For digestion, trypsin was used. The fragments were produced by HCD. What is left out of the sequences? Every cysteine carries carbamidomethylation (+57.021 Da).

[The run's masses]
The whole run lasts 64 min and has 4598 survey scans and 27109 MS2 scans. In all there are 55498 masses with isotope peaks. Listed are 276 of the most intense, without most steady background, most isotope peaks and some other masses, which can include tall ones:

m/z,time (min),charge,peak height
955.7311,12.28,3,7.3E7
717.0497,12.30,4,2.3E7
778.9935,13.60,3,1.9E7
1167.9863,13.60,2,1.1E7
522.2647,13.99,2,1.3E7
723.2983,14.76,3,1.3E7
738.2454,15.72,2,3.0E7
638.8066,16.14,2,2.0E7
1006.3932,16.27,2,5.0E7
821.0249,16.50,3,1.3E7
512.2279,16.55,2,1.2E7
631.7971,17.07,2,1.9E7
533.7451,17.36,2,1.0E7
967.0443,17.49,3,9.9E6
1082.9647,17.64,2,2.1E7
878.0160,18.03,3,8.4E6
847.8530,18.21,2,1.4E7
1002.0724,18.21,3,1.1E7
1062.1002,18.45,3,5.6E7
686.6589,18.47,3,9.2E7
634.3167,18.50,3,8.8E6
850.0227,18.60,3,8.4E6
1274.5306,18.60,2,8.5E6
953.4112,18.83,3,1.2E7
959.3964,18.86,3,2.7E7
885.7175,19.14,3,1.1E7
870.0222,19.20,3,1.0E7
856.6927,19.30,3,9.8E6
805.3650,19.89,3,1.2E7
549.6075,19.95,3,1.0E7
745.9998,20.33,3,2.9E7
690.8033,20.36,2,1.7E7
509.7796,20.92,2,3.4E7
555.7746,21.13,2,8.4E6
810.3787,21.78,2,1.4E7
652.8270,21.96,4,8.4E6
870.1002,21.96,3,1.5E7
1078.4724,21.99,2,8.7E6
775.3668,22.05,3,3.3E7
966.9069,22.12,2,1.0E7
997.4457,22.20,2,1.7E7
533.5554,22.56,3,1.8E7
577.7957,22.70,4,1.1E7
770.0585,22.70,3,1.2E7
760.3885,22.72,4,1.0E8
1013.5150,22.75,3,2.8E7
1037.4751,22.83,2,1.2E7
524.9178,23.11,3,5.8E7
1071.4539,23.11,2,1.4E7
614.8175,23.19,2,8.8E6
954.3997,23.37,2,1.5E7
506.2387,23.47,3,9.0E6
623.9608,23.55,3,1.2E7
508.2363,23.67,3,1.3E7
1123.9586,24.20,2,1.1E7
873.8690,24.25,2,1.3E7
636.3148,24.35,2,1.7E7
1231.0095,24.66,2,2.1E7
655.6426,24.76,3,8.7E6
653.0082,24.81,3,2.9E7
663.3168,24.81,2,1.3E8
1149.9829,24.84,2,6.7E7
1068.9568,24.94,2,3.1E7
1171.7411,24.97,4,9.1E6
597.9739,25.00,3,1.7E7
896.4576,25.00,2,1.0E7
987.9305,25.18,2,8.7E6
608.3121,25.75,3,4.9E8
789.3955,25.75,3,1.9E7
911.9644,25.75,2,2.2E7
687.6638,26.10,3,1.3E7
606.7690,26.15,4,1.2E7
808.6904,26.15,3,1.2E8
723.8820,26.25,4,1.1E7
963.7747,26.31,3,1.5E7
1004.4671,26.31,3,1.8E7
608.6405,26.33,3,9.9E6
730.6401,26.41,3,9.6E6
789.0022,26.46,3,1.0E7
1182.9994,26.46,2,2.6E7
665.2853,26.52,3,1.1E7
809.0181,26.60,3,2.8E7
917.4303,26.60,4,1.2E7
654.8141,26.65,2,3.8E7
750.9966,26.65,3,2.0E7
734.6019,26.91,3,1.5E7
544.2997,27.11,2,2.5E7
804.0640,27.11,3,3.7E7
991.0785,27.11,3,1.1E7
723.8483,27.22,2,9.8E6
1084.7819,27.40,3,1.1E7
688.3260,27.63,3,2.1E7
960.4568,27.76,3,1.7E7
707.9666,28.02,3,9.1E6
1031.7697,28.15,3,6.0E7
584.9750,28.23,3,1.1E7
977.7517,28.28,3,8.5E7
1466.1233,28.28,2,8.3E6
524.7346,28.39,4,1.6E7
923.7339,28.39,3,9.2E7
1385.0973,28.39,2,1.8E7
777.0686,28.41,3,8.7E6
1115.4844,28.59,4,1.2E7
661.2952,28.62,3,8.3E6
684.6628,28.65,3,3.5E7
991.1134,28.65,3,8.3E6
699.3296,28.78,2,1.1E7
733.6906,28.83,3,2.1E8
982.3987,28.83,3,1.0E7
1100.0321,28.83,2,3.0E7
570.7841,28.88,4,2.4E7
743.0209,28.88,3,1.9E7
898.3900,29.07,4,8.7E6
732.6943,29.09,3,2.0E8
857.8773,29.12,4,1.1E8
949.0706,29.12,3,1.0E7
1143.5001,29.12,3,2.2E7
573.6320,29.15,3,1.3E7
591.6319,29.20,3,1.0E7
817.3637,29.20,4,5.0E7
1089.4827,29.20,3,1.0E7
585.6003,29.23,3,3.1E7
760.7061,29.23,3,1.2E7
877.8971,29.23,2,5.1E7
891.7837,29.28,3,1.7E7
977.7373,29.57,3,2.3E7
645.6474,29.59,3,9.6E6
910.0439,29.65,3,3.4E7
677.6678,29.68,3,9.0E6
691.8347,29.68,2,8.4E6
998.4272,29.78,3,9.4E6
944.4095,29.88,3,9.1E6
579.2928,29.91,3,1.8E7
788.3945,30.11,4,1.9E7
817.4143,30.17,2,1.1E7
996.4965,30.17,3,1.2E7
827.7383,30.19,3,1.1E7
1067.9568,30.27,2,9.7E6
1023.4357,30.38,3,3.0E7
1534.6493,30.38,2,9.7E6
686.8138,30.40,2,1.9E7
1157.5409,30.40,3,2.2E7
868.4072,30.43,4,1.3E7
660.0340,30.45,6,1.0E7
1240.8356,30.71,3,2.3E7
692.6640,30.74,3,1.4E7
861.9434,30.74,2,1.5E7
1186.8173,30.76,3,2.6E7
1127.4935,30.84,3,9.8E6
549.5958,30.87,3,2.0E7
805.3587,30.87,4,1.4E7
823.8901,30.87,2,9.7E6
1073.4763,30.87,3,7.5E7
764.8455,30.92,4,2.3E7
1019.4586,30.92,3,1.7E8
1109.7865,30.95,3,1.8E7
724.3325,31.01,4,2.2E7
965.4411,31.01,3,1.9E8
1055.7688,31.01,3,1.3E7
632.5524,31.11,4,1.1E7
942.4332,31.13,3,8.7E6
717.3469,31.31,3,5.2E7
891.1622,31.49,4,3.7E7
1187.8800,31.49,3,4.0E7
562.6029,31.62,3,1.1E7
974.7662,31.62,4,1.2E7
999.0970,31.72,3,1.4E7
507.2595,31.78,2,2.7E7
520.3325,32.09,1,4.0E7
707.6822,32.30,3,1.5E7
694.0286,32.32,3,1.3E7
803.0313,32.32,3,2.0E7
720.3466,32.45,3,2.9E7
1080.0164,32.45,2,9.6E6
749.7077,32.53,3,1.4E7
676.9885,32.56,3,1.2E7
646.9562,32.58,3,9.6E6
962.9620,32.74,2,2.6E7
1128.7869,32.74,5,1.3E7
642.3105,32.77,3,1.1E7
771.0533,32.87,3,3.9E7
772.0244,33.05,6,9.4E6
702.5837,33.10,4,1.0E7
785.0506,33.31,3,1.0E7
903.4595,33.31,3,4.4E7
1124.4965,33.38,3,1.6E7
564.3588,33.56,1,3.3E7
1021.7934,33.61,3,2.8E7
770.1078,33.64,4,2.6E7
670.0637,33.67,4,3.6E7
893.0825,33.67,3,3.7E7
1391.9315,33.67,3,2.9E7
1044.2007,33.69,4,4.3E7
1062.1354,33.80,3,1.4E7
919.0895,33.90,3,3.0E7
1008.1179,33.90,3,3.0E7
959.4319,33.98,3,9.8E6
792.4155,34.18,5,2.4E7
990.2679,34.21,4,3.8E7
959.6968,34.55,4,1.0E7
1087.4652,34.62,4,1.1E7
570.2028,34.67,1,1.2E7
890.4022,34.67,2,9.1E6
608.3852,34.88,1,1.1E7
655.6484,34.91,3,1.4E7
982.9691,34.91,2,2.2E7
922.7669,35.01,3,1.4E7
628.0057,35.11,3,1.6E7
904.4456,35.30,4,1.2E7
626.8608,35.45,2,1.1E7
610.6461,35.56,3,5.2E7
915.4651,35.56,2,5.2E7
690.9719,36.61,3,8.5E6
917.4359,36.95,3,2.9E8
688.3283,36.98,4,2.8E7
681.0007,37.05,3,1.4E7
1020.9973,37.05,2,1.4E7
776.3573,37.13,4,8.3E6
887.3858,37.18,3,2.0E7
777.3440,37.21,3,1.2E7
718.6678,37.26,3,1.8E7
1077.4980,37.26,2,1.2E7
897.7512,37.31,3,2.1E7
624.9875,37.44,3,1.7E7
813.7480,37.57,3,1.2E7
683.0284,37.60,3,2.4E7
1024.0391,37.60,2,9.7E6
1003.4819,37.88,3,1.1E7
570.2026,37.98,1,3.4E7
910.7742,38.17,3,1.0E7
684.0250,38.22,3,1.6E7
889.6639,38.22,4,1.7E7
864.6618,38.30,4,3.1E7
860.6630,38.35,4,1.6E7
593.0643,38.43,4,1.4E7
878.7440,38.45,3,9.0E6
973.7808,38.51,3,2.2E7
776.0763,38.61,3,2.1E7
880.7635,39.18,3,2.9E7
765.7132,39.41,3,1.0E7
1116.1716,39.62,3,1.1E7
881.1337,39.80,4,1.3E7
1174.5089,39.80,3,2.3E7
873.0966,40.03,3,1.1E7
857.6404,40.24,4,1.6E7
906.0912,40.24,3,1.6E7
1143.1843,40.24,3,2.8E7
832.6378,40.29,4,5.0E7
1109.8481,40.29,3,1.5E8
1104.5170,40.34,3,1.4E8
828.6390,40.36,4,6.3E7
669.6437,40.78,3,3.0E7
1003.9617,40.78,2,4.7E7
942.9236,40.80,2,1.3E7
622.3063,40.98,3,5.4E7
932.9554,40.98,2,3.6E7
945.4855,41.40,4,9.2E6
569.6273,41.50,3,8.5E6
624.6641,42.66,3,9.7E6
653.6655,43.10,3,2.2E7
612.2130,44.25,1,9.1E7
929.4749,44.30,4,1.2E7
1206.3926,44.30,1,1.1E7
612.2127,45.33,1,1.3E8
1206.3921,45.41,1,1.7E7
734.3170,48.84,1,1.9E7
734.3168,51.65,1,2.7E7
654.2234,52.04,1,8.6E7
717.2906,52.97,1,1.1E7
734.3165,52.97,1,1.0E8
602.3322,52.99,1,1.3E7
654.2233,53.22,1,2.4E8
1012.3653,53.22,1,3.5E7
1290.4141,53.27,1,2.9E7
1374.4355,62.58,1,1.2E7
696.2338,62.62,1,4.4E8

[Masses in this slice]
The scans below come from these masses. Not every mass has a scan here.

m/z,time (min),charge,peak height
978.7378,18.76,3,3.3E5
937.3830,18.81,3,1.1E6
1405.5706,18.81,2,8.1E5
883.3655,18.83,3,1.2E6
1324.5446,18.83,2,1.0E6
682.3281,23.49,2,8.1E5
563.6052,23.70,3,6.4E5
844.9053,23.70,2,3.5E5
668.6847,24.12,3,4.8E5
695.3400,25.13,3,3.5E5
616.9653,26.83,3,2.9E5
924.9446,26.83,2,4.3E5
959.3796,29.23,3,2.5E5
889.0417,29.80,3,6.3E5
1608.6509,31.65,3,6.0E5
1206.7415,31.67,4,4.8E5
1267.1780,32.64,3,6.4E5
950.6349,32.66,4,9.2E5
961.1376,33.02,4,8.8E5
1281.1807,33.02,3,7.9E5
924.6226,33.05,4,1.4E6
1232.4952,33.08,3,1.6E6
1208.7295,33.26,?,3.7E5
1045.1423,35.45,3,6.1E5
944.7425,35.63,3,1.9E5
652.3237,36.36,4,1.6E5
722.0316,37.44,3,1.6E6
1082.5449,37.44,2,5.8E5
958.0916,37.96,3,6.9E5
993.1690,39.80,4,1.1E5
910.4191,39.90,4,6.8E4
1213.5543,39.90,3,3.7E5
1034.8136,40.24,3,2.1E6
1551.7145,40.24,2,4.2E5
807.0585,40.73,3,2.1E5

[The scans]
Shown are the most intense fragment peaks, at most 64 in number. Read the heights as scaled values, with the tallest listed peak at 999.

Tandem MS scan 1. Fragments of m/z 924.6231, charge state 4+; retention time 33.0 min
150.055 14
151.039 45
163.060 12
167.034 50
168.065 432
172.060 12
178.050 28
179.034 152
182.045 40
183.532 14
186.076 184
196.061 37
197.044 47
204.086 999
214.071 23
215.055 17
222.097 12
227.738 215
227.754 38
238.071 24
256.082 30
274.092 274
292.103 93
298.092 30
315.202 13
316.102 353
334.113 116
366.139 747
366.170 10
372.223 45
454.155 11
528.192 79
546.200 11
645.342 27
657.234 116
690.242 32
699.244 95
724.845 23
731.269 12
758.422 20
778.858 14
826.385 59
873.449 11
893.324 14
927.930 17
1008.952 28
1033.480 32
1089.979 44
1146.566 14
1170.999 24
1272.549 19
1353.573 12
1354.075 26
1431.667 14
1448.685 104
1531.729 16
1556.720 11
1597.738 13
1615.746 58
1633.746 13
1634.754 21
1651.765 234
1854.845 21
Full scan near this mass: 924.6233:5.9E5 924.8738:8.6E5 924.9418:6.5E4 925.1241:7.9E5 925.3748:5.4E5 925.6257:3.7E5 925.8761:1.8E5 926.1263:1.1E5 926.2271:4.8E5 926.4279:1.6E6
Suggested sequence: N[Glycan:HexNAc5Hex4NeuAc2]STLCDLCIGPAK isolated at M+1 (90%)
Explained peaks: 168.065 HexNAc-2H2O oxonium, 186.076 HexNAc-H2O oxonium, 204.086 HexNAc oxonium, 274.092 NeuAc-H2O oxonium, 292.103 NeuAc oxonium, 315.202 y3, 366.139 HexHexNAc oxonium, 372.223 y4, 528.192 Hex2HexNAc oxonium, 645.342 y6, 657.234 HexHexNAcNeuAc oxonium, 724.845 Y0++, 758.422 y7, 826.385 Y1++, 873.449 y8, 927.930 Y2++, 1008.952 Y3++, 1033.480 y9, 1089.979 Y4++, 1146.566 y10, 1170.999 Y5++, 1448.685 Y0, 1651.765 Y1, 1854.845 Y2

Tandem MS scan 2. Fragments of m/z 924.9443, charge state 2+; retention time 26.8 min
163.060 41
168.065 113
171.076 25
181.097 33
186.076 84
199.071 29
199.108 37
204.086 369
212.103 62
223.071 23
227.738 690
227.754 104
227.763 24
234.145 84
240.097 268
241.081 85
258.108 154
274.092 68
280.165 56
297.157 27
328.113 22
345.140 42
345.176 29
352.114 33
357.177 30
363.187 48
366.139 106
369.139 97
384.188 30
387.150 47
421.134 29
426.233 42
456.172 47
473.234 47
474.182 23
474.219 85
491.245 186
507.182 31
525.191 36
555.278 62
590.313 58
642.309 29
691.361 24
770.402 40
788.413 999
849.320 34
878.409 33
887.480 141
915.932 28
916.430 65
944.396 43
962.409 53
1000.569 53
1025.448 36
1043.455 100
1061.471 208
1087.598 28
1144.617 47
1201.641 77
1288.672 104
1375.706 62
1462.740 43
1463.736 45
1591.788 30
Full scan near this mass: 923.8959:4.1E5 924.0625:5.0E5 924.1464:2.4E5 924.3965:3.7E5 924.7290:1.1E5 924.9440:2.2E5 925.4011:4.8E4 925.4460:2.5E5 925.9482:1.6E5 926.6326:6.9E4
Suggested sequence: EQESSSGGSLVPTVQESK (99%)
Explained peaks: 181.097 int(PT-H2O), 199.108 int(PT), 234.145 y2, 240.097 b2-H2O, 241.081 b2-NH3, 258.108 b2, 345.140 int(QES), 345.176 y3-H2O, 357.177 int(VQE), 363.187 y3, 369.139 b3-H2O, 387.150 b3, 426.233 int(PTVQ), 456.172 b4-H2O, 473.234 y4-H2O, 474.182 b4, 474.219 y4-NH3, 491.245 y4, 555.278 int(PTVQE), 590.313 y5, 642.309 int(PTVQES), 691.361 y6, 770.402 y7-H2O, 788.413 y7, 849.320 b9, 887.480 y8, 915.932 precursor-H2O++, 916.430 precursor-NH3++, 944.396 b10-H2O, 962.409 b10, 1000.569 y9, 1043.455 b11-H2O, 1061.471 b11, 1087.598 y10, 1144.617 y11, 1201.641 y12, 1288.672 y13, 1375.706 y14, 1462.740 y15, 1463.736 y15 iso1, 1591.788 y16

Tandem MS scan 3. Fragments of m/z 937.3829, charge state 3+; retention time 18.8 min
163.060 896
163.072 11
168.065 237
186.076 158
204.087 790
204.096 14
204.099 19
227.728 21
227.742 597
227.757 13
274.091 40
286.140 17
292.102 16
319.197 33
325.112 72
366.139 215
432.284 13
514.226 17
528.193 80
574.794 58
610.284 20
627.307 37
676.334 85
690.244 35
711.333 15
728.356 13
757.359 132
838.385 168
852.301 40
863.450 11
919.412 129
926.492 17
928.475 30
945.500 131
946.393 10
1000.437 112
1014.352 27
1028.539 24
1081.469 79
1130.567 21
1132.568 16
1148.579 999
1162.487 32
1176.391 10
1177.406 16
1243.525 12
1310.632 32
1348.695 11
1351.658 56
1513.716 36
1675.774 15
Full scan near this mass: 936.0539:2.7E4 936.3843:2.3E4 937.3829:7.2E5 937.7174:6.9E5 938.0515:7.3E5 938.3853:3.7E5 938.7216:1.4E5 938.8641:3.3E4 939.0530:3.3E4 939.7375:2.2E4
Suggested sequence: DAVNNITAK, glycosylated (about 1865 Da of glycan, composition uncertain) (90%)
Explained peaks: 168.065 HexNAc-2H2O oxonium, 186.076 HexNAc-H2O oxonium, 204.087 HexNAc oxonium, 286.140 b3, 319.197 y3, 366.139 HexHexNAc oxonium, 432.284 y4, 514.226 b5, 528.193 Hex2HexNAc oxonium, 574.794 Y1++, 610.284 b6-NH3, 627.307 b6, 676.334 Y2++, 711.333 b7-NH3, 728.356 b7, 757.359 Y3++, 838.385 Y4++, 919.412 Y5++, 945.500 Y0, 1148.579 Y1, 1351.658 Y2, 1513.716 Y3, 1675.774 Y4

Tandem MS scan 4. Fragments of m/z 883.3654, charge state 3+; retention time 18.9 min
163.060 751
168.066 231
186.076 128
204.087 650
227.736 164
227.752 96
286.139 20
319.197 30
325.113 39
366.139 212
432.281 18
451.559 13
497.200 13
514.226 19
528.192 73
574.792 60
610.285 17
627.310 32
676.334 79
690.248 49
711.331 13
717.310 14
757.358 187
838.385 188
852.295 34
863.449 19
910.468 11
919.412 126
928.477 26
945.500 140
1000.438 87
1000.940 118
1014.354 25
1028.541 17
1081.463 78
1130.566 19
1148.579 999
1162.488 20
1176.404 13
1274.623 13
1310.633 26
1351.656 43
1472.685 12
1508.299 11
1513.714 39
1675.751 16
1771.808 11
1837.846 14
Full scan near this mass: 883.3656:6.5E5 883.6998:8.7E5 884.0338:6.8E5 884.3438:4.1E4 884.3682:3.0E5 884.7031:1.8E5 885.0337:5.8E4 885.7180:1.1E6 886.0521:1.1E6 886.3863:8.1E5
Suggested sequence: DAVNN[Glycan:HexNAc2Hex8]ITAK (90%)
Explained peaks: 168.066 HexNAc-2H2O oxonium, 186.076 HexNAc-H2O oxonium, 204.087 HexNAc oxonium, 286.139 b3, 319.197 y3, 366.139 HexHexNAc oxonium, 432.281 y4, 497.200 b5-NH3, 514.226 b5, 528.192 Hex2HexNAc oxonium, 574.792 Y1++, 610.285 b6-NH3, 627.310 b6, 676.334 Y2++, 711.331 b7-NH3, 757.358 Y3++, 838.385 Y4++, 919.412 Y5++, 945.500 Y0, 1148.579 Y1, 1351.656 Y2, 1513.714 Y3, 1675.751 Y4

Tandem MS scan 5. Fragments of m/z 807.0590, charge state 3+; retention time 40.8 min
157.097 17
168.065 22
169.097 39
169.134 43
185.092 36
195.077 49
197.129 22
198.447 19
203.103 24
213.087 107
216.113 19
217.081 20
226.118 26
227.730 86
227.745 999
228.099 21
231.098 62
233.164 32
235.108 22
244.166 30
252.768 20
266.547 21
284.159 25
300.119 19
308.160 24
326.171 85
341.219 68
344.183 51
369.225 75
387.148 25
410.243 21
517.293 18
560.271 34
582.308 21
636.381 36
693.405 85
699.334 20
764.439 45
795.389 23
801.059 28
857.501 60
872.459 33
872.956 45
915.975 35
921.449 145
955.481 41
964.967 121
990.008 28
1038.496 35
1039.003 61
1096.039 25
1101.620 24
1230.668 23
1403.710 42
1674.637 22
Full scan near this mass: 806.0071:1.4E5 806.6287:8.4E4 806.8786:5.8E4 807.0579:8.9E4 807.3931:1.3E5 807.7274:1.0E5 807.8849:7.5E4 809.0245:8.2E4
Suggested sequence: ETLFSPVSTEEMLPRPPS[Phospho]PPK (95%)
Explained peaks: 203.103 a2, 213.087 b2-H2O, 231.098 b2, 244.166 y2, 284.159 int(SPV), 326.171 b3-H2O, 341.219 y3, 344.183 b3, 410.243 y4-H3PO4, 560.271 b5-H2O, 801.059 precursor-H2O+++, 857.501 y8-H3PO4, 872.459 y16-H3PO4++, 872.956 y16-H3PO4++ iso1, 915.975 y17-H3PO4++, 921.449 y16++, 955.481 y8, 964.967 y17++, 1038.496 y18++, 1039.003 y18++ iso1, 1101.620 y10-H3PO4, 1230.668 y11-H3PO4

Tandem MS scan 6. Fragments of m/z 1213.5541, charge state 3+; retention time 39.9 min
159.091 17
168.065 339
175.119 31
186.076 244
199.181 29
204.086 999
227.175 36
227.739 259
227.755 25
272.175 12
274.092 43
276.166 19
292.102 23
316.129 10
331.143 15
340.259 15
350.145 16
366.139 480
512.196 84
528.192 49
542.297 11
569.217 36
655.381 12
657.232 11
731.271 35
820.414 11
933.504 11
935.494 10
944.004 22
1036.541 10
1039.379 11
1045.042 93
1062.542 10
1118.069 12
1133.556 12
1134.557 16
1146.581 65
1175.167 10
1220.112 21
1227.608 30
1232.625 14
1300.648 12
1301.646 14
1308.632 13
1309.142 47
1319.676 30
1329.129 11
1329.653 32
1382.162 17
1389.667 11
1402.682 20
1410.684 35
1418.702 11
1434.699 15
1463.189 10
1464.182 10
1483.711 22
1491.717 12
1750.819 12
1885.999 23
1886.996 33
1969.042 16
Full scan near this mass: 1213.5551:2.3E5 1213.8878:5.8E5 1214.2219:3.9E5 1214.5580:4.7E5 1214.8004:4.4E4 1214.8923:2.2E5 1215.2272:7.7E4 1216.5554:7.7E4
Suggested sequence: ILIWEDGSLEINNITR plus an N-glycan near 1753 Da; its composition is open (90%)
Explained peaks: 159.091 Imm-W, 168.065 HexNAc-2H2O oxonium, 175.119 y1, 186.076 HexNAc-H2O oxonium, 199.181 a2, 204.086 HexNAc oxonium, 227.175 b2, 276.166 y2, 316.129 int(WE), 340.259 b3, 366.139 HexHexNAc oxonium, 512.196 HexHexNAcFuc oxonium, 528.192 Hex2HexNAc oxonium, 542.297 int(LIWE), 655.381 b5, 1045.042 Y1++, 1118.069 Y1+Fuc++, 1146.581 Y2++, 1227.608 Y3++, 1308.632 Y4++, 1389.667 Y5++, 1885.999 Y0, 1886.996 Y0 iso1

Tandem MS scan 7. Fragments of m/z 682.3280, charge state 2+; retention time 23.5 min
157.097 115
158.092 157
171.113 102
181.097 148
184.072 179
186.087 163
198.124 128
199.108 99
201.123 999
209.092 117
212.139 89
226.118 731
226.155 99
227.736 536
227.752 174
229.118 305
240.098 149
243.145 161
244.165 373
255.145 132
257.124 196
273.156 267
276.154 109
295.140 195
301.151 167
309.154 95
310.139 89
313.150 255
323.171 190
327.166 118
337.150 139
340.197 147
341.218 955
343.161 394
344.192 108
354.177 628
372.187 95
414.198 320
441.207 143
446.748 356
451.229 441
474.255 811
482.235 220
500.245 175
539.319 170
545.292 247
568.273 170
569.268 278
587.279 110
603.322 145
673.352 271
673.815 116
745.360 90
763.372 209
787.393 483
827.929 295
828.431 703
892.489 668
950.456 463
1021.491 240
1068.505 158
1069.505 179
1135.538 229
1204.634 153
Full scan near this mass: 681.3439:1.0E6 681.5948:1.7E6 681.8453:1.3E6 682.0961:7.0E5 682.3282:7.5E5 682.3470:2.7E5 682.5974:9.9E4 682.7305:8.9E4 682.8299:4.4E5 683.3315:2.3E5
Suggested sequence: DINAYNGAAPTEK (99%)
Explained peaks: 201.123 a2, 229.118 b2, 276.154 y2, 343.161 b3, 414.198 b4, 474.255 y4, 545.292 y5, 568.273 y11++, 673.352 y7, 673.815 precursor-NH3++, 787.393 y8, 950.456 y9, 1021.491 y10, 1135.538 y11
Probably co-isolated: GSGVAQSPQQQPPQQPSQPQQPTPPK (4+), giving 244.165 y2, 301.151 b4, 341.218 y3, 372.187 b5, 500.245 b6, 539.319 y5, 587.279 b7, 892.489 y8, 1068.505 b11, 1204.634 y11

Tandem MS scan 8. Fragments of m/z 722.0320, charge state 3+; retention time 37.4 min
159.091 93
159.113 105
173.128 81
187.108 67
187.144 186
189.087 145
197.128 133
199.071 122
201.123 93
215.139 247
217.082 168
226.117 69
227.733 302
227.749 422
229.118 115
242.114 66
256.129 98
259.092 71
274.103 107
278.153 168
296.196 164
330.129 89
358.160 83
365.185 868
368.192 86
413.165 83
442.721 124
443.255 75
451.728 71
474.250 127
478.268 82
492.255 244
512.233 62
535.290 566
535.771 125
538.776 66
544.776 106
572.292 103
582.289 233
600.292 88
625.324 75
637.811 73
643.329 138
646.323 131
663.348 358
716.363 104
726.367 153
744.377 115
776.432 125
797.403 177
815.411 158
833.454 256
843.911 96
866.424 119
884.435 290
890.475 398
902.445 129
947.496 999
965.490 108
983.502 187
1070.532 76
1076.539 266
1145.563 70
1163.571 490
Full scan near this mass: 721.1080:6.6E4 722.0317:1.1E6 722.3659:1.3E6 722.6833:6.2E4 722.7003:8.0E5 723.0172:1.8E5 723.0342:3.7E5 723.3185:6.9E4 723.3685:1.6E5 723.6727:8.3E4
Suggested sequence: LTVEEATASVSEGGGLQGISMK (99%)
Explained peaks: 159.113 int(SV-CO), 173.128 int(TV-CO), 187.108 int(SV), 187.144 a2, 189.087 int(SE-CO), 197.128 b2-H2O, 199.071 int(SE-H2O), 201.123 int(TV), 215.139 b2, 217.082 int(SE), 229.118 int(VE), 259.092 int(EE), 274.103 int(SEG), 278.153 y2, 296.196 b3-H2O, 330.129 int(EEA), 358.160 int(VEE), 365.185 y3, 474.250 y10++, 478.268 y4, 535.290 y5, 538.776 y11++, 572.292 b5, 582.289 y12++, 625.324 b6-H2O, 643.329 b6, 646.323 y6-NH3, 663.348 y6, 726.367 b7-H2O, 744.377 b7, 776.432 y7, 797.403 b8-H2O, 815.411 b8, 833.454 y8, 884.435 b9-H2O, 890.475 y9, 902.445 b9, 947.496 y10, 983.502 b10-H2O, 1070.532 b11-H2O, 1076.539 y11, 1145.563 y12-H2O, 1163.571 y12

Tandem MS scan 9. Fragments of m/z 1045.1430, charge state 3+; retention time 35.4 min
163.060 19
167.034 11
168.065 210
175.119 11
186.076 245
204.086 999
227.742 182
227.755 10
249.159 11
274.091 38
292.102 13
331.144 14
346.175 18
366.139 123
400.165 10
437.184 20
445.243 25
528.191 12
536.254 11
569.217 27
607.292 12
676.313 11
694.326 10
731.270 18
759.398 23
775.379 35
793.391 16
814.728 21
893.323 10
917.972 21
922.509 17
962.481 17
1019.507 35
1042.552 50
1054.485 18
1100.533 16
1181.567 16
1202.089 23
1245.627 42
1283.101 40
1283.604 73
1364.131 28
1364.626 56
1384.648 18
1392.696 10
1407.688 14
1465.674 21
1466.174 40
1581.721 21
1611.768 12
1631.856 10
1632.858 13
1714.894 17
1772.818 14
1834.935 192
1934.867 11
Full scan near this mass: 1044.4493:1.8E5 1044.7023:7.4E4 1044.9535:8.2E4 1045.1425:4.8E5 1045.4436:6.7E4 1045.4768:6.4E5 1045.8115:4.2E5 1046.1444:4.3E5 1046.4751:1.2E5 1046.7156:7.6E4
Suggested sequence: YLCVASVPSVPGLNR carrying about 1502 Da of N-glycan of unsettled composition (90%)
Explained peaks: 168.065 HexNAc-2H2O oxonium, 175.119 y1, 186.076 HexNAc-H2O oxonium, 204.086 HexNAc oxonium, 249.159 a2, 331.144 int(CVA), 366.139 HexHexNAc oxonium, 437.184 b3, 528.191 Hex2HexNAc oxonium, 536.254 b4, 607.292 b5, 676.313 b6-H2O, 694.326 b6, 775.379 b7-H2O, 793.391 b7, 917.972 Y1++, 1019.507 Y2++, 1100.533 Y3++, 1181.567 Y4++, 1631.856 Y0, 1632.858 Y0 iso1, 1834.935 Y1

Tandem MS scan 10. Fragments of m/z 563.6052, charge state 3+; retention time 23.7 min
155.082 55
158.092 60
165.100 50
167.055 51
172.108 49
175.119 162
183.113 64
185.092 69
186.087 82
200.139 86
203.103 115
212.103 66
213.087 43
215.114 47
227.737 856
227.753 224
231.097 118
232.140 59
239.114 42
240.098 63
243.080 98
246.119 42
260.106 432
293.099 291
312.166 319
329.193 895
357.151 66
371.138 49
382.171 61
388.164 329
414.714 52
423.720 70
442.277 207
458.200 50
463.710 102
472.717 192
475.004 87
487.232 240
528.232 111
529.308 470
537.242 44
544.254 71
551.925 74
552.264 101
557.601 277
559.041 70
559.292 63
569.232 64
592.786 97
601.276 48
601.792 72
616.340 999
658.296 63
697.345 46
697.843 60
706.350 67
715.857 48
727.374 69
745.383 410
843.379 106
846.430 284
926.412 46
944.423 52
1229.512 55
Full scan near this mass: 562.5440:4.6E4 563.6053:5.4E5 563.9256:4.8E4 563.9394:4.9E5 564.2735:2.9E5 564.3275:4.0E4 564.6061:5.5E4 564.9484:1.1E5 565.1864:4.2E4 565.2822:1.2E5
Suggested sequence: MQQVGGGGQTESSLPGR (99%)
Explained peaks: 155.082 int(PG), 158.092 y1-NH3, 165.100 y3++, 175.119 y1, 186.087 int(GQ), 203.103 int(TE-CO), 213.087 int(TE-H2O), 215.114 y2-NH3, 231.097 int(TE), 232.140 y2, 243.080 b2-NH3, 260.106 b2, 312.166 y3-NH3, 329.193 y3, 371.138 b3-NH3, 388.164 b3, 414.714 y8-H2O++, 423.720 y8++, 442.277 y4, 487.232 b4, 529.308 y5, 544.254 b5, 557.601 precursor-H2O+++, 592.786 y13-H2O++, 601.276 b6, 601.792 y13++, 616.340 y6, 658.296 b7, 706.350 y15-H2O++, 727.374 y7-H2O, 745.383 y7, 843.379 b9, 846.430 y8, 926.412 b10-H2O, 944.423 b10, 1229.512 b13-H2O

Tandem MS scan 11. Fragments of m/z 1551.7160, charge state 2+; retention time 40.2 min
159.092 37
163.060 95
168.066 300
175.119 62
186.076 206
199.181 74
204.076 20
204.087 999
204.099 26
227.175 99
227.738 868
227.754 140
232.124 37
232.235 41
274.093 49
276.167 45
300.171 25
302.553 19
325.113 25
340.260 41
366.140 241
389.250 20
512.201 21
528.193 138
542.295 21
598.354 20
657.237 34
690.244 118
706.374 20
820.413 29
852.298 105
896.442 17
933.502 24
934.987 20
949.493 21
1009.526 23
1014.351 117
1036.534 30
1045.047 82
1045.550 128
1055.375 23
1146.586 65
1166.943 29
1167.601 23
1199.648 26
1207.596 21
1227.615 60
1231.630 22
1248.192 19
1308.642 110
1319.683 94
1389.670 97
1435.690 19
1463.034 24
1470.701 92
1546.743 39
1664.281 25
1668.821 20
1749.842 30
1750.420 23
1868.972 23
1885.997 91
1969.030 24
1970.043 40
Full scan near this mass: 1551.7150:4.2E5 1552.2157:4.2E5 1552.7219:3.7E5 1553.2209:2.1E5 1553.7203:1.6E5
Suggested sequence: ILIWEDGSLEINNITR, glycosylated (about 1216 Da of glycan, composition uncertain) (90%)
Explained peaks: 159.092 Imm-W, 168.066 HexNAc-2H2O oxonium, 175.119 y1, 186.076 HexNAc-H2O oxonium, 199.181 a2, 204.087 HexNAc oxonium, 227.175 b2, 276.167 y2, 300.171 int(IW), 340.260 b3, 366.140 HexHexNAc oxonium, 389.250 y3, 528.193 Hex2HexNAc oxonium, 542.295 int(LIWE), 1045.047 Y1++, 1045.550 Y1++ iso1, 1146.586 Y2++, 1227.615 Y3++, 1231.630 y11, 1308.642 Y4++, 1389.670 Y5++, 1546.743 y13, 1885.997 Y0

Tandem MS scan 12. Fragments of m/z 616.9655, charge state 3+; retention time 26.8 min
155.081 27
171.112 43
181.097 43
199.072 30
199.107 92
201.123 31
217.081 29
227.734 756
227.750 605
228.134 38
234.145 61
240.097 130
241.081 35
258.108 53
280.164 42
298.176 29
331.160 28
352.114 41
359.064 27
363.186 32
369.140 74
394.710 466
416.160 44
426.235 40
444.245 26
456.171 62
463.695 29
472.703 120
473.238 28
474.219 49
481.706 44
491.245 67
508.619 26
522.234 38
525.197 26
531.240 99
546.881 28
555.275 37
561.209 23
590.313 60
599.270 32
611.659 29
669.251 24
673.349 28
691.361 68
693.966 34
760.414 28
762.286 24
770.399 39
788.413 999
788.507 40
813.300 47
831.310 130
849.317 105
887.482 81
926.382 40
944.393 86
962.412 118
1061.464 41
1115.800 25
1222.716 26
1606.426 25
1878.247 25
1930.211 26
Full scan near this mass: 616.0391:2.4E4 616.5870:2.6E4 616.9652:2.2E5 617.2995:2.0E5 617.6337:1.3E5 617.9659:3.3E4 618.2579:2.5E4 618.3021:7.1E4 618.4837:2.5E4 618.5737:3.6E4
Same neutral mass as scan 2, at another charge and at about the same time. The peaks in common include scan 2's b11, y2, y3, y4, y5, y6, y7 and y8.
Suggested sequence: EQESSSGGSLVPTVQESK (99%)
Explained peaks: 171.112 int(PT-CO), 181.097 int(PT-H2O), 199.072 int(ES-H2O), 199.107 int(PT), 201.123 int(SL), 217.081 int(ES), 228.134 int(VQ), 234.145 y2, 240.097 b2-H2O, 241.081 b2-NH3, 258.108 b2, 280.164 int(VPT-H2O), 298.176 int(VPT), 363.186 y3, 369.140 b3-H2O, 394.710 y7++, 426.235 int(PTVQ), 444.245 y8++, 456.171 b4-H2O, 473.238 y4-H2O, 474.219 y4-NH3, 491.245 y4, 555.275 int(PTVQE), 561.209 b5, 590.313 y5, 673.349 y6-H2O, 691.361 y6, 762.286 b8, 770.399 y7-H2O, 788.413 y7, 831.310 b9-H2O, 849.317 b9, 887.482 y8, 944.393 b10-H2O, 962.412 b10, 1061.464 b11

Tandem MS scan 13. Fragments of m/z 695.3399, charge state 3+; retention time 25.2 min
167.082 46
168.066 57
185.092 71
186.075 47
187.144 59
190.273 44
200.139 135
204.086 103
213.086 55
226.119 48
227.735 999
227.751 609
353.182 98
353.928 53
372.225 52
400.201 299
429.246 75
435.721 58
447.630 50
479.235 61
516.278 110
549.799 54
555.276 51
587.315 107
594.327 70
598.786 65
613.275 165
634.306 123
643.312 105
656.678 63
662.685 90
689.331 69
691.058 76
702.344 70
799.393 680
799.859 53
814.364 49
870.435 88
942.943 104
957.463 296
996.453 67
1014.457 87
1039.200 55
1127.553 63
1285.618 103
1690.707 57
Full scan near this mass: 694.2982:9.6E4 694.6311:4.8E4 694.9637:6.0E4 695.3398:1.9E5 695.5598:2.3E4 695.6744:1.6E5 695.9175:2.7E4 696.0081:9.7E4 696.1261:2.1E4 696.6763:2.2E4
Suggested sequence: AKPSPAPS[Phospho]PTISAPDASGPQK (65%) / AKPS[Phospho]PAPSPTISAPDASGPQK (25%)
The fragments leave the site open.
Explained peaks under the best match: 167.082 int(PS-H2O), 185.092 int(PS), 200.139 b2, 213.086 int(PD), 226.119 int(PQ), 353.182 int(PSPA), 372.225 y3, 400.201 y8++, 429.246 y4, 435.721 y9++, 479.235 y10++, 516.278 y5, 555.276 b11-H2O++, 587.315 y6, 594.327 b13-H3PO4++, 598.786 b12-H2O++, 634.306 b13-H2O++, 643.312 b13++, 662.685 precursor-H3PO4+++, 689.331 precursor-H2O+++, 702.344 y7, 799.393 y8, 870.435 y9, 942.943 y19++, 957.463 y10, 996.453 b10-H2O, 1014.457 b10, 1127.553 b11, 1285.618 b13

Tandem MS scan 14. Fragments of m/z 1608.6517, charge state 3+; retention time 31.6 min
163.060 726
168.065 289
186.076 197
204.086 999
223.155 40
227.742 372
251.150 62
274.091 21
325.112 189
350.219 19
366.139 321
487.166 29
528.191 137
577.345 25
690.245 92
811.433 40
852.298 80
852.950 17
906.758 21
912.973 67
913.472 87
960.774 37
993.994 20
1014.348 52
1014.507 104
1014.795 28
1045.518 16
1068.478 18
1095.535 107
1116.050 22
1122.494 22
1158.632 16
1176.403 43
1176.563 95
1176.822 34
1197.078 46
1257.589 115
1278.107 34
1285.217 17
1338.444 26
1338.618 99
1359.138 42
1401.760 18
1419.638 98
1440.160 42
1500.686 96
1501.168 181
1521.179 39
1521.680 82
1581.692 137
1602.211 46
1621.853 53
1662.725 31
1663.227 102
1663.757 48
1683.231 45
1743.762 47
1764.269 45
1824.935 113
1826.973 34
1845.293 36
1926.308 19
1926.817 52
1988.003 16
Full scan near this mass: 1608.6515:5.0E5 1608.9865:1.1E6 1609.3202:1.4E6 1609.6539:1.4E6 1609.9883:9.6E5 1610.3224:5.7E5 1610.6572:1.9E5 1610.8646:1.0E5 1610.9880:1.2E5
Suggested sequence: HLVNISLYAFNK carrying about 3405 Da of N-glycan of unsettled composition (90%)
Explained peaks: 168.065 HexNAc-2H2O oxonium, 186.076 HexNAc-H2O oxonium, 204.086 HexNAc oxonium, 223.155 a2, 251.150 b2, 274.091 NeuAc-H2O oxonium, 350.219 b3, 366.139 HexHexNAc oxonium, 528.191 Hex2HexNAc oxonium, 577.345 b5, 811.433 Y1++, 912.973 Y2++, 913.472 Y2++ iso1, 993.994 Y3++, 1158.632 b10, 1621.853 Y1, 1824.935 Y2

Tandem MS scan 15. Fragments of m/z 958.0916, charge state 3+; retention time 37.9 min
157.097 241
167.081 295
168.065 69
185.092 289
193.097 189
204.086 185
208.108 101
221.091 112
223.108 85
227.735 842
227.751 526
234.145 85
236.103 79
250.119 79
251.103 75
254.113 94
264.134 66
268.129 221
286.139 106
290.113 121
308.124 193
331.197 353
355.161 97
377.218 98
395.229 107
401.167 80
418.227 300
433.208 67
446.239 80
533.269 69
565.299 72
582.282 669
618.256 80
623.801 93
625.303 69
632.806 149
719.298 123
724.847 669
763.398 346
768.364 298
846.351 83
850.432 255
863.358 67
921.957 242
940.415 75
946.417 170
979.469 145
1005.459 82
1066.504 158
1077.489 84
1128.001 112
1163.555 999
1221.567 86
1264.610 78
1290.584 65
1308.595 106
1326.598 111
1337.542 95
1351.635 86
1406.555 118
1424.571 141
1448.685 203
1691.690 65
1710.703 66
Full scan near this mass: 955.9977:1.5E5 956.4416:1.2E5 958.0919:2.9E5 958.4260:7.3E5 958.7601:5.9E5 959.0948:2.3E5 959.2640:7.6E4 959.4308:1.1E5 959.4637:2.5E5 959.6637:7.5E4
Suggested sequence: GYSYFTGSS[Phospho]PPLSPSTPSESPTFSPSK (98%)
Explained peaks: 157.097 y3-H2O++, 167.081 int(SP-H2O), 185.092 int(SP), 193.097 a2, 221.091 b2, 223.108 int(YS-CO), 234.145 y2, 251.103 int(YS), 268.129 int(PST-H2O), 286.139 int(PST), 290.113 b3-H2O, 308.124 b3, 331.197 y3, 395.229 int(PPLS), 401.167 int(PSES), 418.227 y4, 433.208 int(SPTF), 565.299 y5, 582.282 y11++, 618.256 b5, 623.801 y12-H2O++, 632.806 y12++, 719.298 b6, 724.847 y14++, 763.398 y7, 768.364 y15++, 850.432 y8, 863.358 b8, 921.957 y18++, 979.469 y9, 1005.459 y19++, 1066.504 y10, 1077.489 y21++, 1128.001 y22++, 1163.555 y11, 1264.610 y12, 1326.598 y25++, 1337.542 b12, 1351.635 y13, 1406.555 b13-H2O, 1424.571 b13, 1448.685 y14, 1691.690 b16-H2O

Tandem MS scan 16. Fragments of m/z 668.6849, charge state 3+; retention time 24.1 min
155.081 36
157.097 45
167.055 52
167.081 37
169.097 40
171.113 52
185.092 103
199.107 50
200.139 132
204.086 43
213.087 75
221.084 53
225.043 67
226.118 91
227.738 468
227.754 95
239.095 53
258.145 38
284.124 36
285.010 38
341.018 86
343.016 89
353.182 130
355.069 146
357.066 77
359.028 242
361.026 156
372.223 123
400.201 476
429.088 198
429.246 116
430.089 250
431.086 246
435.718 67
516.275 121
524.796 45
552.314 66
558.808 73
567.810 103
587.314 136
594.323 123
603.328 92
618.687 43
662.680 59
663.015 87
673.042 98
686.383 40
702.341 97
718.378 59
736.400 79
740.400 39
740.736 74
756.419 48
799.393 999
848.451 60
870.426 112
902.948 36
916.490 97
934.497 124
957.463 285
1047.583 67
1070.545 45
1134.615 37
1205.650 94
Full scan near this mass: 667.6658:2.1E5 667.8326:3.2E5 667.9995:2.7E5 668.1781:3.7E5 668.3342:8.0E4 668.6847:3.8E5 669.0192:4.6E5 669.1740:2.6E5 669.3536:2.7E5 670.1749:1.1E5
Suggested sequence: AKPSPAPSPTISAPDASGPQK (99%)
Explained peaks: 155.081 int(GP), 157.097 int(PS-CO), 167.081 int(PS-H2O), 169.097 int(PA), 171.113 int(PT-CO), 185.092 int(PS), 199.107 int(PT), 200.139 b2, 213.087 int(PD), 226.118 int(PQ), 258.145 y2-NH3, 284.124 int(APD), 353.182 int(PSPA), 372.223 y3, 400.201 y8++, 429.246 y4, 435.718 y9++, 516.275 y5, 552.314 b6, 558.808 b12-H2O++, 567.810 b12++, 587.314 y6, 594.323 b13-H2O++, 603.328 b13++, 662.680 precursor-H2O+++, 663.015 precursor-H2O+++ iso1, 702.341 y7, 736.400 b8, 799.393 y8, 870.426 y9, 902.948 y19++, 916.490 b10-H2O, 934.497 b10, 957.463 y10, 1047.583 b11, 1070.545 y11, 1134.615 b12, 1205.650 b13

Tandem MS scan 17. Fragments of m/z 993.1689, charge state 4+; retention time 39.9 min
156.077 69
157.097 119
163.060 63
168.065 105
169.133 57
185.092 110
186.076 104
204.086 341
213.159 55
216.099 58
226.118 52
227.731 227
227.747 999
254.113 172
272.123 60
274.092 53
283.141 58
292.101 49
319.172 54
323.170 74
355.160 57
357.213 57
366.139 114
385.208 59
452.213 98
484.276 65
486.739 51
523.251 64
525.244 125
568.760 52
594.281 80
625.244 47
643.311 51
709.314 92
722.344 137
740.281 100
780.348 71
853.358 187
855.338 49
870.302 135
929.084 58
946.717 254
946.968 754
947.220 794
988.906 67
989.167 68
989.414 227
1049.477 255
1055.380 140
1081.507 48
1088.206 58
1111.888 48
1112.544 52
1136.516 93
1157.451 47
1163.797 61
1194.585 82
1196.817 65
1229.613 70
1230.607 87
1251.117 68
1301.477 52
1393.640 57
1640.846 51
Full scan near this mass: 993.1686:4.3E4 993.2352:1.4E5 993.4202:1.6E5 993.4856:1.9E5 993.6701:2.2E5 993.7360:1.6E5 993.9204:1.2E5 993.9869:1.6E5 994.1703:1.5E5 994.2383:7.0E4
Suggested sequence: SPSIVLADADMDHAVDQCHEALFFNMGQCCCAGSR (60%) / something unlisted (40%)
Explained peaks: 157.097 a2, 185.092 b2, 254.113 b3-H2O, 272.123 b3, 319.172 y3, 357.213 a4, 385.208 b4, 484.276 b5, 870.302 y7, 988.906 precursor-NH3++++, 1055.380 y9

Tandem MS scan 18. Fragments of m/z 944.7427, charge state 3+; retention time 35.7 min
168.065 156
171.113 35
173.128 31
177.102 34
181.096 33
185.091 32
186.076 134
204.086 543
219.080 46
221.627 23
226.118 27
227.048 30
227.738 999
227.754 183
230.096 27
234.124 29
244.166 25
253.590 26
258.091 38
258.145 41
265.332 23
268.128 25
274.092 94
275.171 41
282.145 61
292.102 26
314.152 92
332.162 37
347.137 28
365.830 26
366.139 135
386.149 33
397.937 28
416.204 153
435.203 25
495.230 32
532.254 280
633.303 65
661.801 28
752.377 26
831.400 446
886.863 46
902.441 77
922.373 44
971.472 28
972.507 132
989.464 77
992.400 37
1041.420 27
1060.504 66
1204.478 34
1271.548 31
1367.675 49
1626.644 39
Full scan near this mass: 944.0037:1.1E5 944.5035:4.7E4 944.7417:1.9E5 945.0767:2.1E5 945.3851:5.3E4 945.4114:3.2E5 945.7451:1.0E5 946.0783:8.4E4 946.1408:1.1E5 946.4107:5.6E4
Suggested sequence: MSLYSEADSGYGSYGGFASAPTTPCQK (99%)
Explained peaks: 219.080 b2, 258.145 y2-NH3, 275.171 y2, 314.152 b3-H2O, 332.162 b3, 386.149 int(PCQ), 416.204 y7++, 435.203 y3, 495.230 b4, 532.254 y4, 633.303 y5, 831.400 y7, 902.441 y8, 971.472 y9-H2O, 989.464 y9, 1041.420 b10, 1060.504 y10, 1204.478 b11

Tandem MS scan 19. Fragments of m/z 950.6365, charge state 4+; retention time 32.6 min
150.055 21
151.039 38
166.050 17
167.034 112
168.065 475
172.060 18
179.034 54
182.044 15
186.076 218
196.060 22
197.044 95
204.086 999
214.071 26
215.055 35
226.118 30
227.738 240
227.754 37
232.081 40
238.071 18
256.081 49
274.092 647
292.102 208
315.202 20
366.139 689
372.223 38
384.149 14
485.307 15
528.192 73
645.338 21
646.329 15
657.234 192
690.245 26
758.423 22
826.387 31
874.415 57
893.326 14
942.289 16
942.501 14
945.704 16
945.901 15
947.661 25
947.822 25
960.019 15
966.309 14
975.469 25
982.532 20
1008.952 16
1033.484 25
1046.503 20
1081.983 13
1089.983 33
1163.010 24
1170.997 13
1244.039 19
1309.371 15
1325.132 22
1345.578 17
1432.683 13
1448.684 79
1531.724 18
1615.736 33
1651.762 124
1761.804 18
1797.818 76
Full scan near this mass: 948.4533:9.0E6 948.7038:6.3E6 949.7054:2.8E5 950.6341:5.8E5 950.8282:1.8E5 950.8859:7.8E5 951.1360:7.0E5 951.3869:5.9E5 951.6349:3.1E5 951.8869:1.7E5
Suggested sequence: N[Glycan:HexNAc4Hex5Fuc1NeuAc2]STLCDLCIGPAK (90%)
Explained peaks: 168.065 HexNAc-2H2O oxonium, 186.076 HexNAc-H2O oxonium, 204.086 HexNAc oxonium, 226.118 int(GPA), 274.092 NeuAc-H2O oxonium, 292.102 NeuAc oxonium, 315.202 y3, 366.139 HexHexNAc oxonium, 372.223 y4, 485.307 y5, 528.192 Hex2HexNAc oxonium, 645.338 y6, 657.234 HexHexNAcNeuAc oxonium, 758.423 y7, 826.387 Y1++, 1008.952 Y3++, 1033.484 y9, 1089.983 Y4++, 1170.997 Y5++, 1448.684 Y0, 1651.762 Y1, 1797.818 Y1+Fuc

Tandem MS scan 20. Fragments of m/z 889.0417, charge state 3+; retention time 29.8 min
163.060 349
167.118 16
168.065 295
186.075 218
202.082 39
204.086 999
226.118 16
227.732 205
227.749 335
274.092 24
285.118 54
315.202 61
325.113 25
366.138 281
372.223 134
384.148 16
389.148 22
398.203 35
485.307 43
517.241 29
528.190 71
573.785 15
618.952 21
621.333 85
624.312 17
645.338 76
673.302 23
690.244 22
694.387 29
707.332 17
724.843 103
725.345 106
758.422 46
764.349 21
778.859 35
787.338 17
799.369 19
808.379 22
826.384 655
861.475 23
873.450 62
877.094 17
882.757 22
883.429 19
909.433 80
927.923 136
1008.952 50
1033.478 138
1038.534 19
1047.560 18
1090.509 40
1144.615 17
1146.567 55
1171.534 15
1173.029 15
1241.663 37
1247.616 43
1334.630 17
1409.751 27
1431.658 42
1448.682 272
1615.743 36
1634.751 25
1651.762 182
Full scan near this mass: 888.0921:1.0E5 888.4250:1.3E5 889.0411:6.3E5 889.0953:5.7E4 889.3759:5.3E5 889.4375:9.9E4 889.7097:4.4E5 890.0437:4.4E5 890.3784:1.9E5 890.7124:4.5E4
Suggested sequence: N[Glycan:HexNAc2Hex5]STLCDLCIGPAK (90%)
Explained peaks: 168.065 HexNAc-2H2O oxonium, 186.075 HexNAc-H2O oxonium, 202.082 b2, 204.086 HexNAc oxonium, 226.118 int(GPA), 285.118 b3-H2O, 315.202 y3, 366.138 HexHexNAc oxonium, 372.223 y4, 389.148 int(LCD), 398.203 b4-H2O, 485.307 y5, 517.241 y9++, 528.190 Hex2HexNAc oxonium, 573.785 y10++, 618.952 Y2+++, 624.312 y11++, 645.338 y6, 724.843 Y0++, 725.345 Y0++ iso1, 758.422 y7, 826.384 Y1++, 873.450 y8, 927.923 Y2++, 1008.952 Y3++, 1033.478 y9, 1146.567 y10, 1247.616 y11, 1334.630 y12, 1448.682 Y0, 1651.762 Y1

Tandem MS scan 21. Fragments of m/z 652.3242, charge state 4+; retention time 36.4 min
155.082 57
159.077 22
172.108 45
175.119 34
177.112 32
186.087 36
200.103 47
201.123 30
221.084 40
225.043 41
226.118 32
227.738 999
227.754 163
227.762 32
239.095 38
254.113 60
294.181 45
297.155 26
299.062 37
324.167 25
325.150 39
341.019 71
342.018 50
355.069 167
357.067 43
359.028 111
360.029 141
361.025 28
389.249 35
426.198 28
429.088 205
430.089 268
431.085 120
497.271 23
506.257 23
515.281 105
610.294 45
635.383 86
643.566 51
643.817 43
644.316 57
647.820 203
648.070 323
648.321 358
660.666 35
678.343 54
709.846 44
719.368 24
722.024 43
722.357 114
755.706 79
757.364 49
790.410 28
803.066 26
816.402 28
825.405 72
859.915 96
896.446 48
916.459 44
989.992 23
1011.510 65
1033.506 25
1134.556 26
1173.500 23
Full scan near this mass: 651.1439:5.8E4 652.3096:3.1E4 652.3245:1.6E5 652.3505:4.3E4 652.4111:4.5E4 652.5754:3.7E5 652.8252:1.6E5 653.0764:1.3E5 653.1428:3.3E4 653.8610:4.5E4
Suggested sequence: QAAATGQFLSNVHFTHAFSSDLTR (99%)
Explained peaks: 172.108 a2, 175.119 y1, 200.103 b2, 254.113 b3-NH3, 324.167 b4-H2O, 325.150 b4-NH3, 389.249 y3, 426.198 b5-NH3, 610.294 b7-H2O, 647.820 precursor-H2O++++, 648.070 precursor-NH3++++, 648.321 precursor-NH3++++ iso1, 678.343 y6, 709.846 y12++, 722.024 y19+++, 755.706 y20+++, 757.364 b8-H2O, 803.066 y22+++, 816.402 y14++, 825.405 y7, 859.915 y15++, 896.446 y8, 916.459 y16++, 989.992 y17++, 1033.506 y9, 1134.556 y10

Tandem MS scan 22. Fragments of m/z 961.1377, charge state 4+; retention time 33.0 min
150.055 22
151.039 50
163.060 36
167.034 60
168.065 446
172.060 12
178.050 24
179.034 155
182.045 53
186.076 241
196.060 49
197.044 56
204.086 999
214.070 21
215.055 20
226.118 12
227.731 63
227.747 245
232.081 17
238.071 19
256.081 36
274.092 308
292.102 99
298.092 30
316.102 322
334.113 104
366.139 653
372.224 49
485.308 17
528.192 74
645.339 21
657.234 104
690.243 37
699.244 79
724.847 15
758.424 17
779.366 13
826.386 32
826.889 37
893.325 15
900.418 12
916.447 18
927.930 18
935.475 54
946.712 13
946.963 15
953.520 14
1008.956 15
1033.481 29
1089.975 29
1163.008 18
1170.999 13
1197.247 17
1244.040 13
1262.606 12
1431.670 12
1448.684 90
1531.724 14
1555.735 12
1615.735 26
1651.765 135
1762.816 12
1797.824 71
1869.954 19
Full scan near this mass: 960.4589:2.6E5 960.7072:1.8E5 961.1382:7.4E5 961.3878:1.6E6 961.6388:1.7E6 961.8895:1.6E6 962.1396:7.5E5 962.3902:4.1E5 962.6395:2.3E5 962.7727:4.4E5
Suggested sequence: N[Glycan:HexNAc5Hex4Fuc1NeuAc2]STLCDLCIGPAK isolated at M+1 (90%)
Explained peaks: 168.065 HexNAc-2H2O oxonium, 186.076 HexNAc-H2O oxonium, 204.086 HexNAc oxonium, 226.118 int(GPA), 274.092 NeuAc-H2O oxonium, 292.102 NeuAc oxonium, 366.139 HexHexNAc oxonium, 372.224 y4, 485.308 y5, 528.192 Hex2HexNAc oxonium, 645.339 y6, 657.234 HexHexNAcNeuAc oxonium, 724.847 Y0++, 758.424 y7, 826.386 Y1++, 826.889 Y1++ iso1, 927.930 Y2++, 1008.956 Y3++, 1033.481 y9, 1089.975 Y4++, 1170.999 Y5++, 1448.684 Y0, 1651.765 Y1, 1797.824 Y1+Fuc

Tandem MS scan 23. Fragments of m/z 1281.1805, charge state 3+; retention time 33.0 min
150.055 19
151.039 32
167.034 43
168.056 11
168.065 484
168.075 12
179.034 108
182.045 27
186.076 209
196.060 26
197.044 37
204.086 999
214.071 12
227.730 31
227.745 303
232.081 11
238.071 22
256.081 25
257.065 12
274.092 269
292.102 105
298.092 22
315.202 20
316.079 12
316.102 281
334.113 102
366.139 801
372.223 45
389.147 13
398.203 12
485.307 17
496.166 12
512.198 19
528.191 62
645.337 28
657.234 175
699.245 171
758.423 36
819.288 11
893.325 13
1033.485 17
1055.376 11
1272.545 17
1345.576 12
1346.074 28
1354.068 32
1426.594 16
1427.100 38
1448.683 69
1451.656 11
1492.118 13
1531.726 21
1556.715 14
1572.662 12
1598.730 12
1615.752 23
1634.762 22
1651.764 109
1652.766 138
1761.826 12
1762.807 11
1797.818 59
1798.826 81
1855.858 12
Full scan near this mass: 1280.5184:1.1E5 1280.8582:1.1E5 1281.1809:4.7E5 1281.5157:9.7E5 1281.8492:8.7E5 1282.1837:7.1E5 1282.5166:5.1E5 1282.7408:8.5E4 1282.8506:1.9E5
Suggested sequence: N[Glycan:HexNAc5Hex4Fuc1NeuAc2]STLCDLCIGPAK isolated at M+1 (90%)
Explained peaks: 168.065 HexNAc-2H2O oxonium, 186.076 HexNAc-H2O oxonium, 204.086 HexNAc oxonium, 274.092 NeuAc-H2O oxonium, 292.102 NeuAc oxonium, 315.202 y3, 366.139 HexHexNAc oxonium, 372.223 y4, 389.147 int(LCD), 398.203 b4-H2O, 485.307 y5, 512.198 HexHexNAcFuc oxonium, 528.191 Hex2HexNAc oxonium, 645.337 y6, 657.234 HexHexNAcNeuAc oxonium, 758.423 y7, 1033.485 y9, 1448.683 Y0, 1651.764 Y1, 1652.766 Y1 iso1, 1797.818 Y1+Fuc, 1798.826 Y1+Fuc iso1

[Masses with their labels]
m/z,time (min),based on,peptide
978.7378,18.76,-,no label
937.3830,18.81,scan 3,"DAVNNITAK with an N-glycan of about 1865 Da, composition not settled"
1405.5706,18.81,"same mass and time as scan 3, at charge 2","DAVNNITAK, glycosylated (about 1865 Da of glycan, composition uncertain)"
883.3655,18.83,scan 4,DAVNN[Glycan:HexNAc2Hex8]ITAK
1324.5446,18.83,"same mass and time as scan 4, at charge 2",DAVNN[Glycan:HexNAc2Hex8]ITAK
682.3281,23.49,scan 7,DINAYNGAAPTEK
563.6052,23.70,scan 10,MQQVGGGGQTESSLPGR
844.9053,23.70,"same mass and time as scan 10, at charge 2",MQQVGGGGQTESSLPGR
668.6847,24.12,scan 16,AKPSPAPSPTISAPDASGPQK
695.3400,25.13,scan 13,AKPSPAPS[Phospho]PTISAPDASGPQK (site uncertain)
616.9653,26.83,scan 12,EQESSSGGSLVPTVQESK
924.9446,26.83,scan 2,EQESSSGGSLVPTVQESK
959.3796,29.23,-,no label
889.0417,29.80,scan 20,N[Glycan:HexNAc2Hex5]STLCDLCIGPAK
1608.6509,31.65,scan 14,"HLVNISLYAFNK, glycosylated (about 3405 Da of glycan, composition uncertain)"
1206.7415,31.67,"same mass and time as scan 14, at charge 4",HLVNISLYAFNK plus an N-glycan near 3405 Da; its composition is open
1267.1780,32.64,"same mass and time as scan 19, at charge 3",N[Glycan:HexNAc4Hex5Fuc1NeuAc2]STLCDLCIGPAK
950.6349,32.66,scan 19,N[Glycan:HexNAc4Hex5Fuc1NeuAc2]STLCDLCIGPAK
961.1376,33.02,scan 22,N[Glycan:HexNAc5Hex4Fuc1NeuAc2]STLCDLCIGPAK isolated at M+1
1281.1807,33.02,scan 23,N[Glycan:HexNAc5Hex4Fuc1NeuAc2]STLCDLCIGPAK isolated at M+1
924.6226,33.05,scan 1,N[Glycan:HexNAc5Hex4NeuAc2]STLCDLCIGPAK isolated at M+1
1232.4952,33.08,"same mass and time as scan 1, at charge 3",N[Glycan:HexNAc5Hex4NeuAc2]STLCDLCIGPAK isolated at M+1
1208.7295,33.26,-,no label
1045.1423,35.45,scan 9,YLCVASVPSVPGLNR plus an N-glycan near 1502 Da; its composition is open
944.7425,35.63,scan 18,MSLYSEADSGYGSYGGFASAPTTPCQK
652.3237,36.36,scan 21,QAAATGQFLSNVHFTHAFSSDLTR
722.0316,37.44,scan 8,LTVEEATASVSEGGGLQGISMK
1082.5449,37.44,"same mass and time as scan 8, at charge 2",LTVEEATASVSEGGGLQGISMK
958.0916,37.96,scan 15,GYSYFTGSS[Phospho]PPLSPSTPSESPTFSPSK
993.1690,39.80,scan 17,SPSIVLADADMDHAVDQCHEALFFNMGQCCCAGSR (uncertain)
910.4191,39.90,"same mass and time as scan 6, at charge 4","ILIWEDGSLEINNITR with an N-glycan of about 1753 Da, composition not settled"
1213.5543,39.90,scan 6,"ILIWEDGSLEINNITR with an N-glycan of about 1753 Da, composition not settled"
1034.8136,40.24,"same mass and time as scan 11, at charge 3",ILIWEDGSLEINNITR plus an N-glycan near 1216 Da; its composition is open
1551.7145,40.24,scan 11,"ILIWEDGSLEINNITR, glycosylated (about 1216 Da of glycan, composition uncertain)"
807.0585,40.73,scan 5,ETLFSPVSTEEMLPRPPS[Phospho]PPK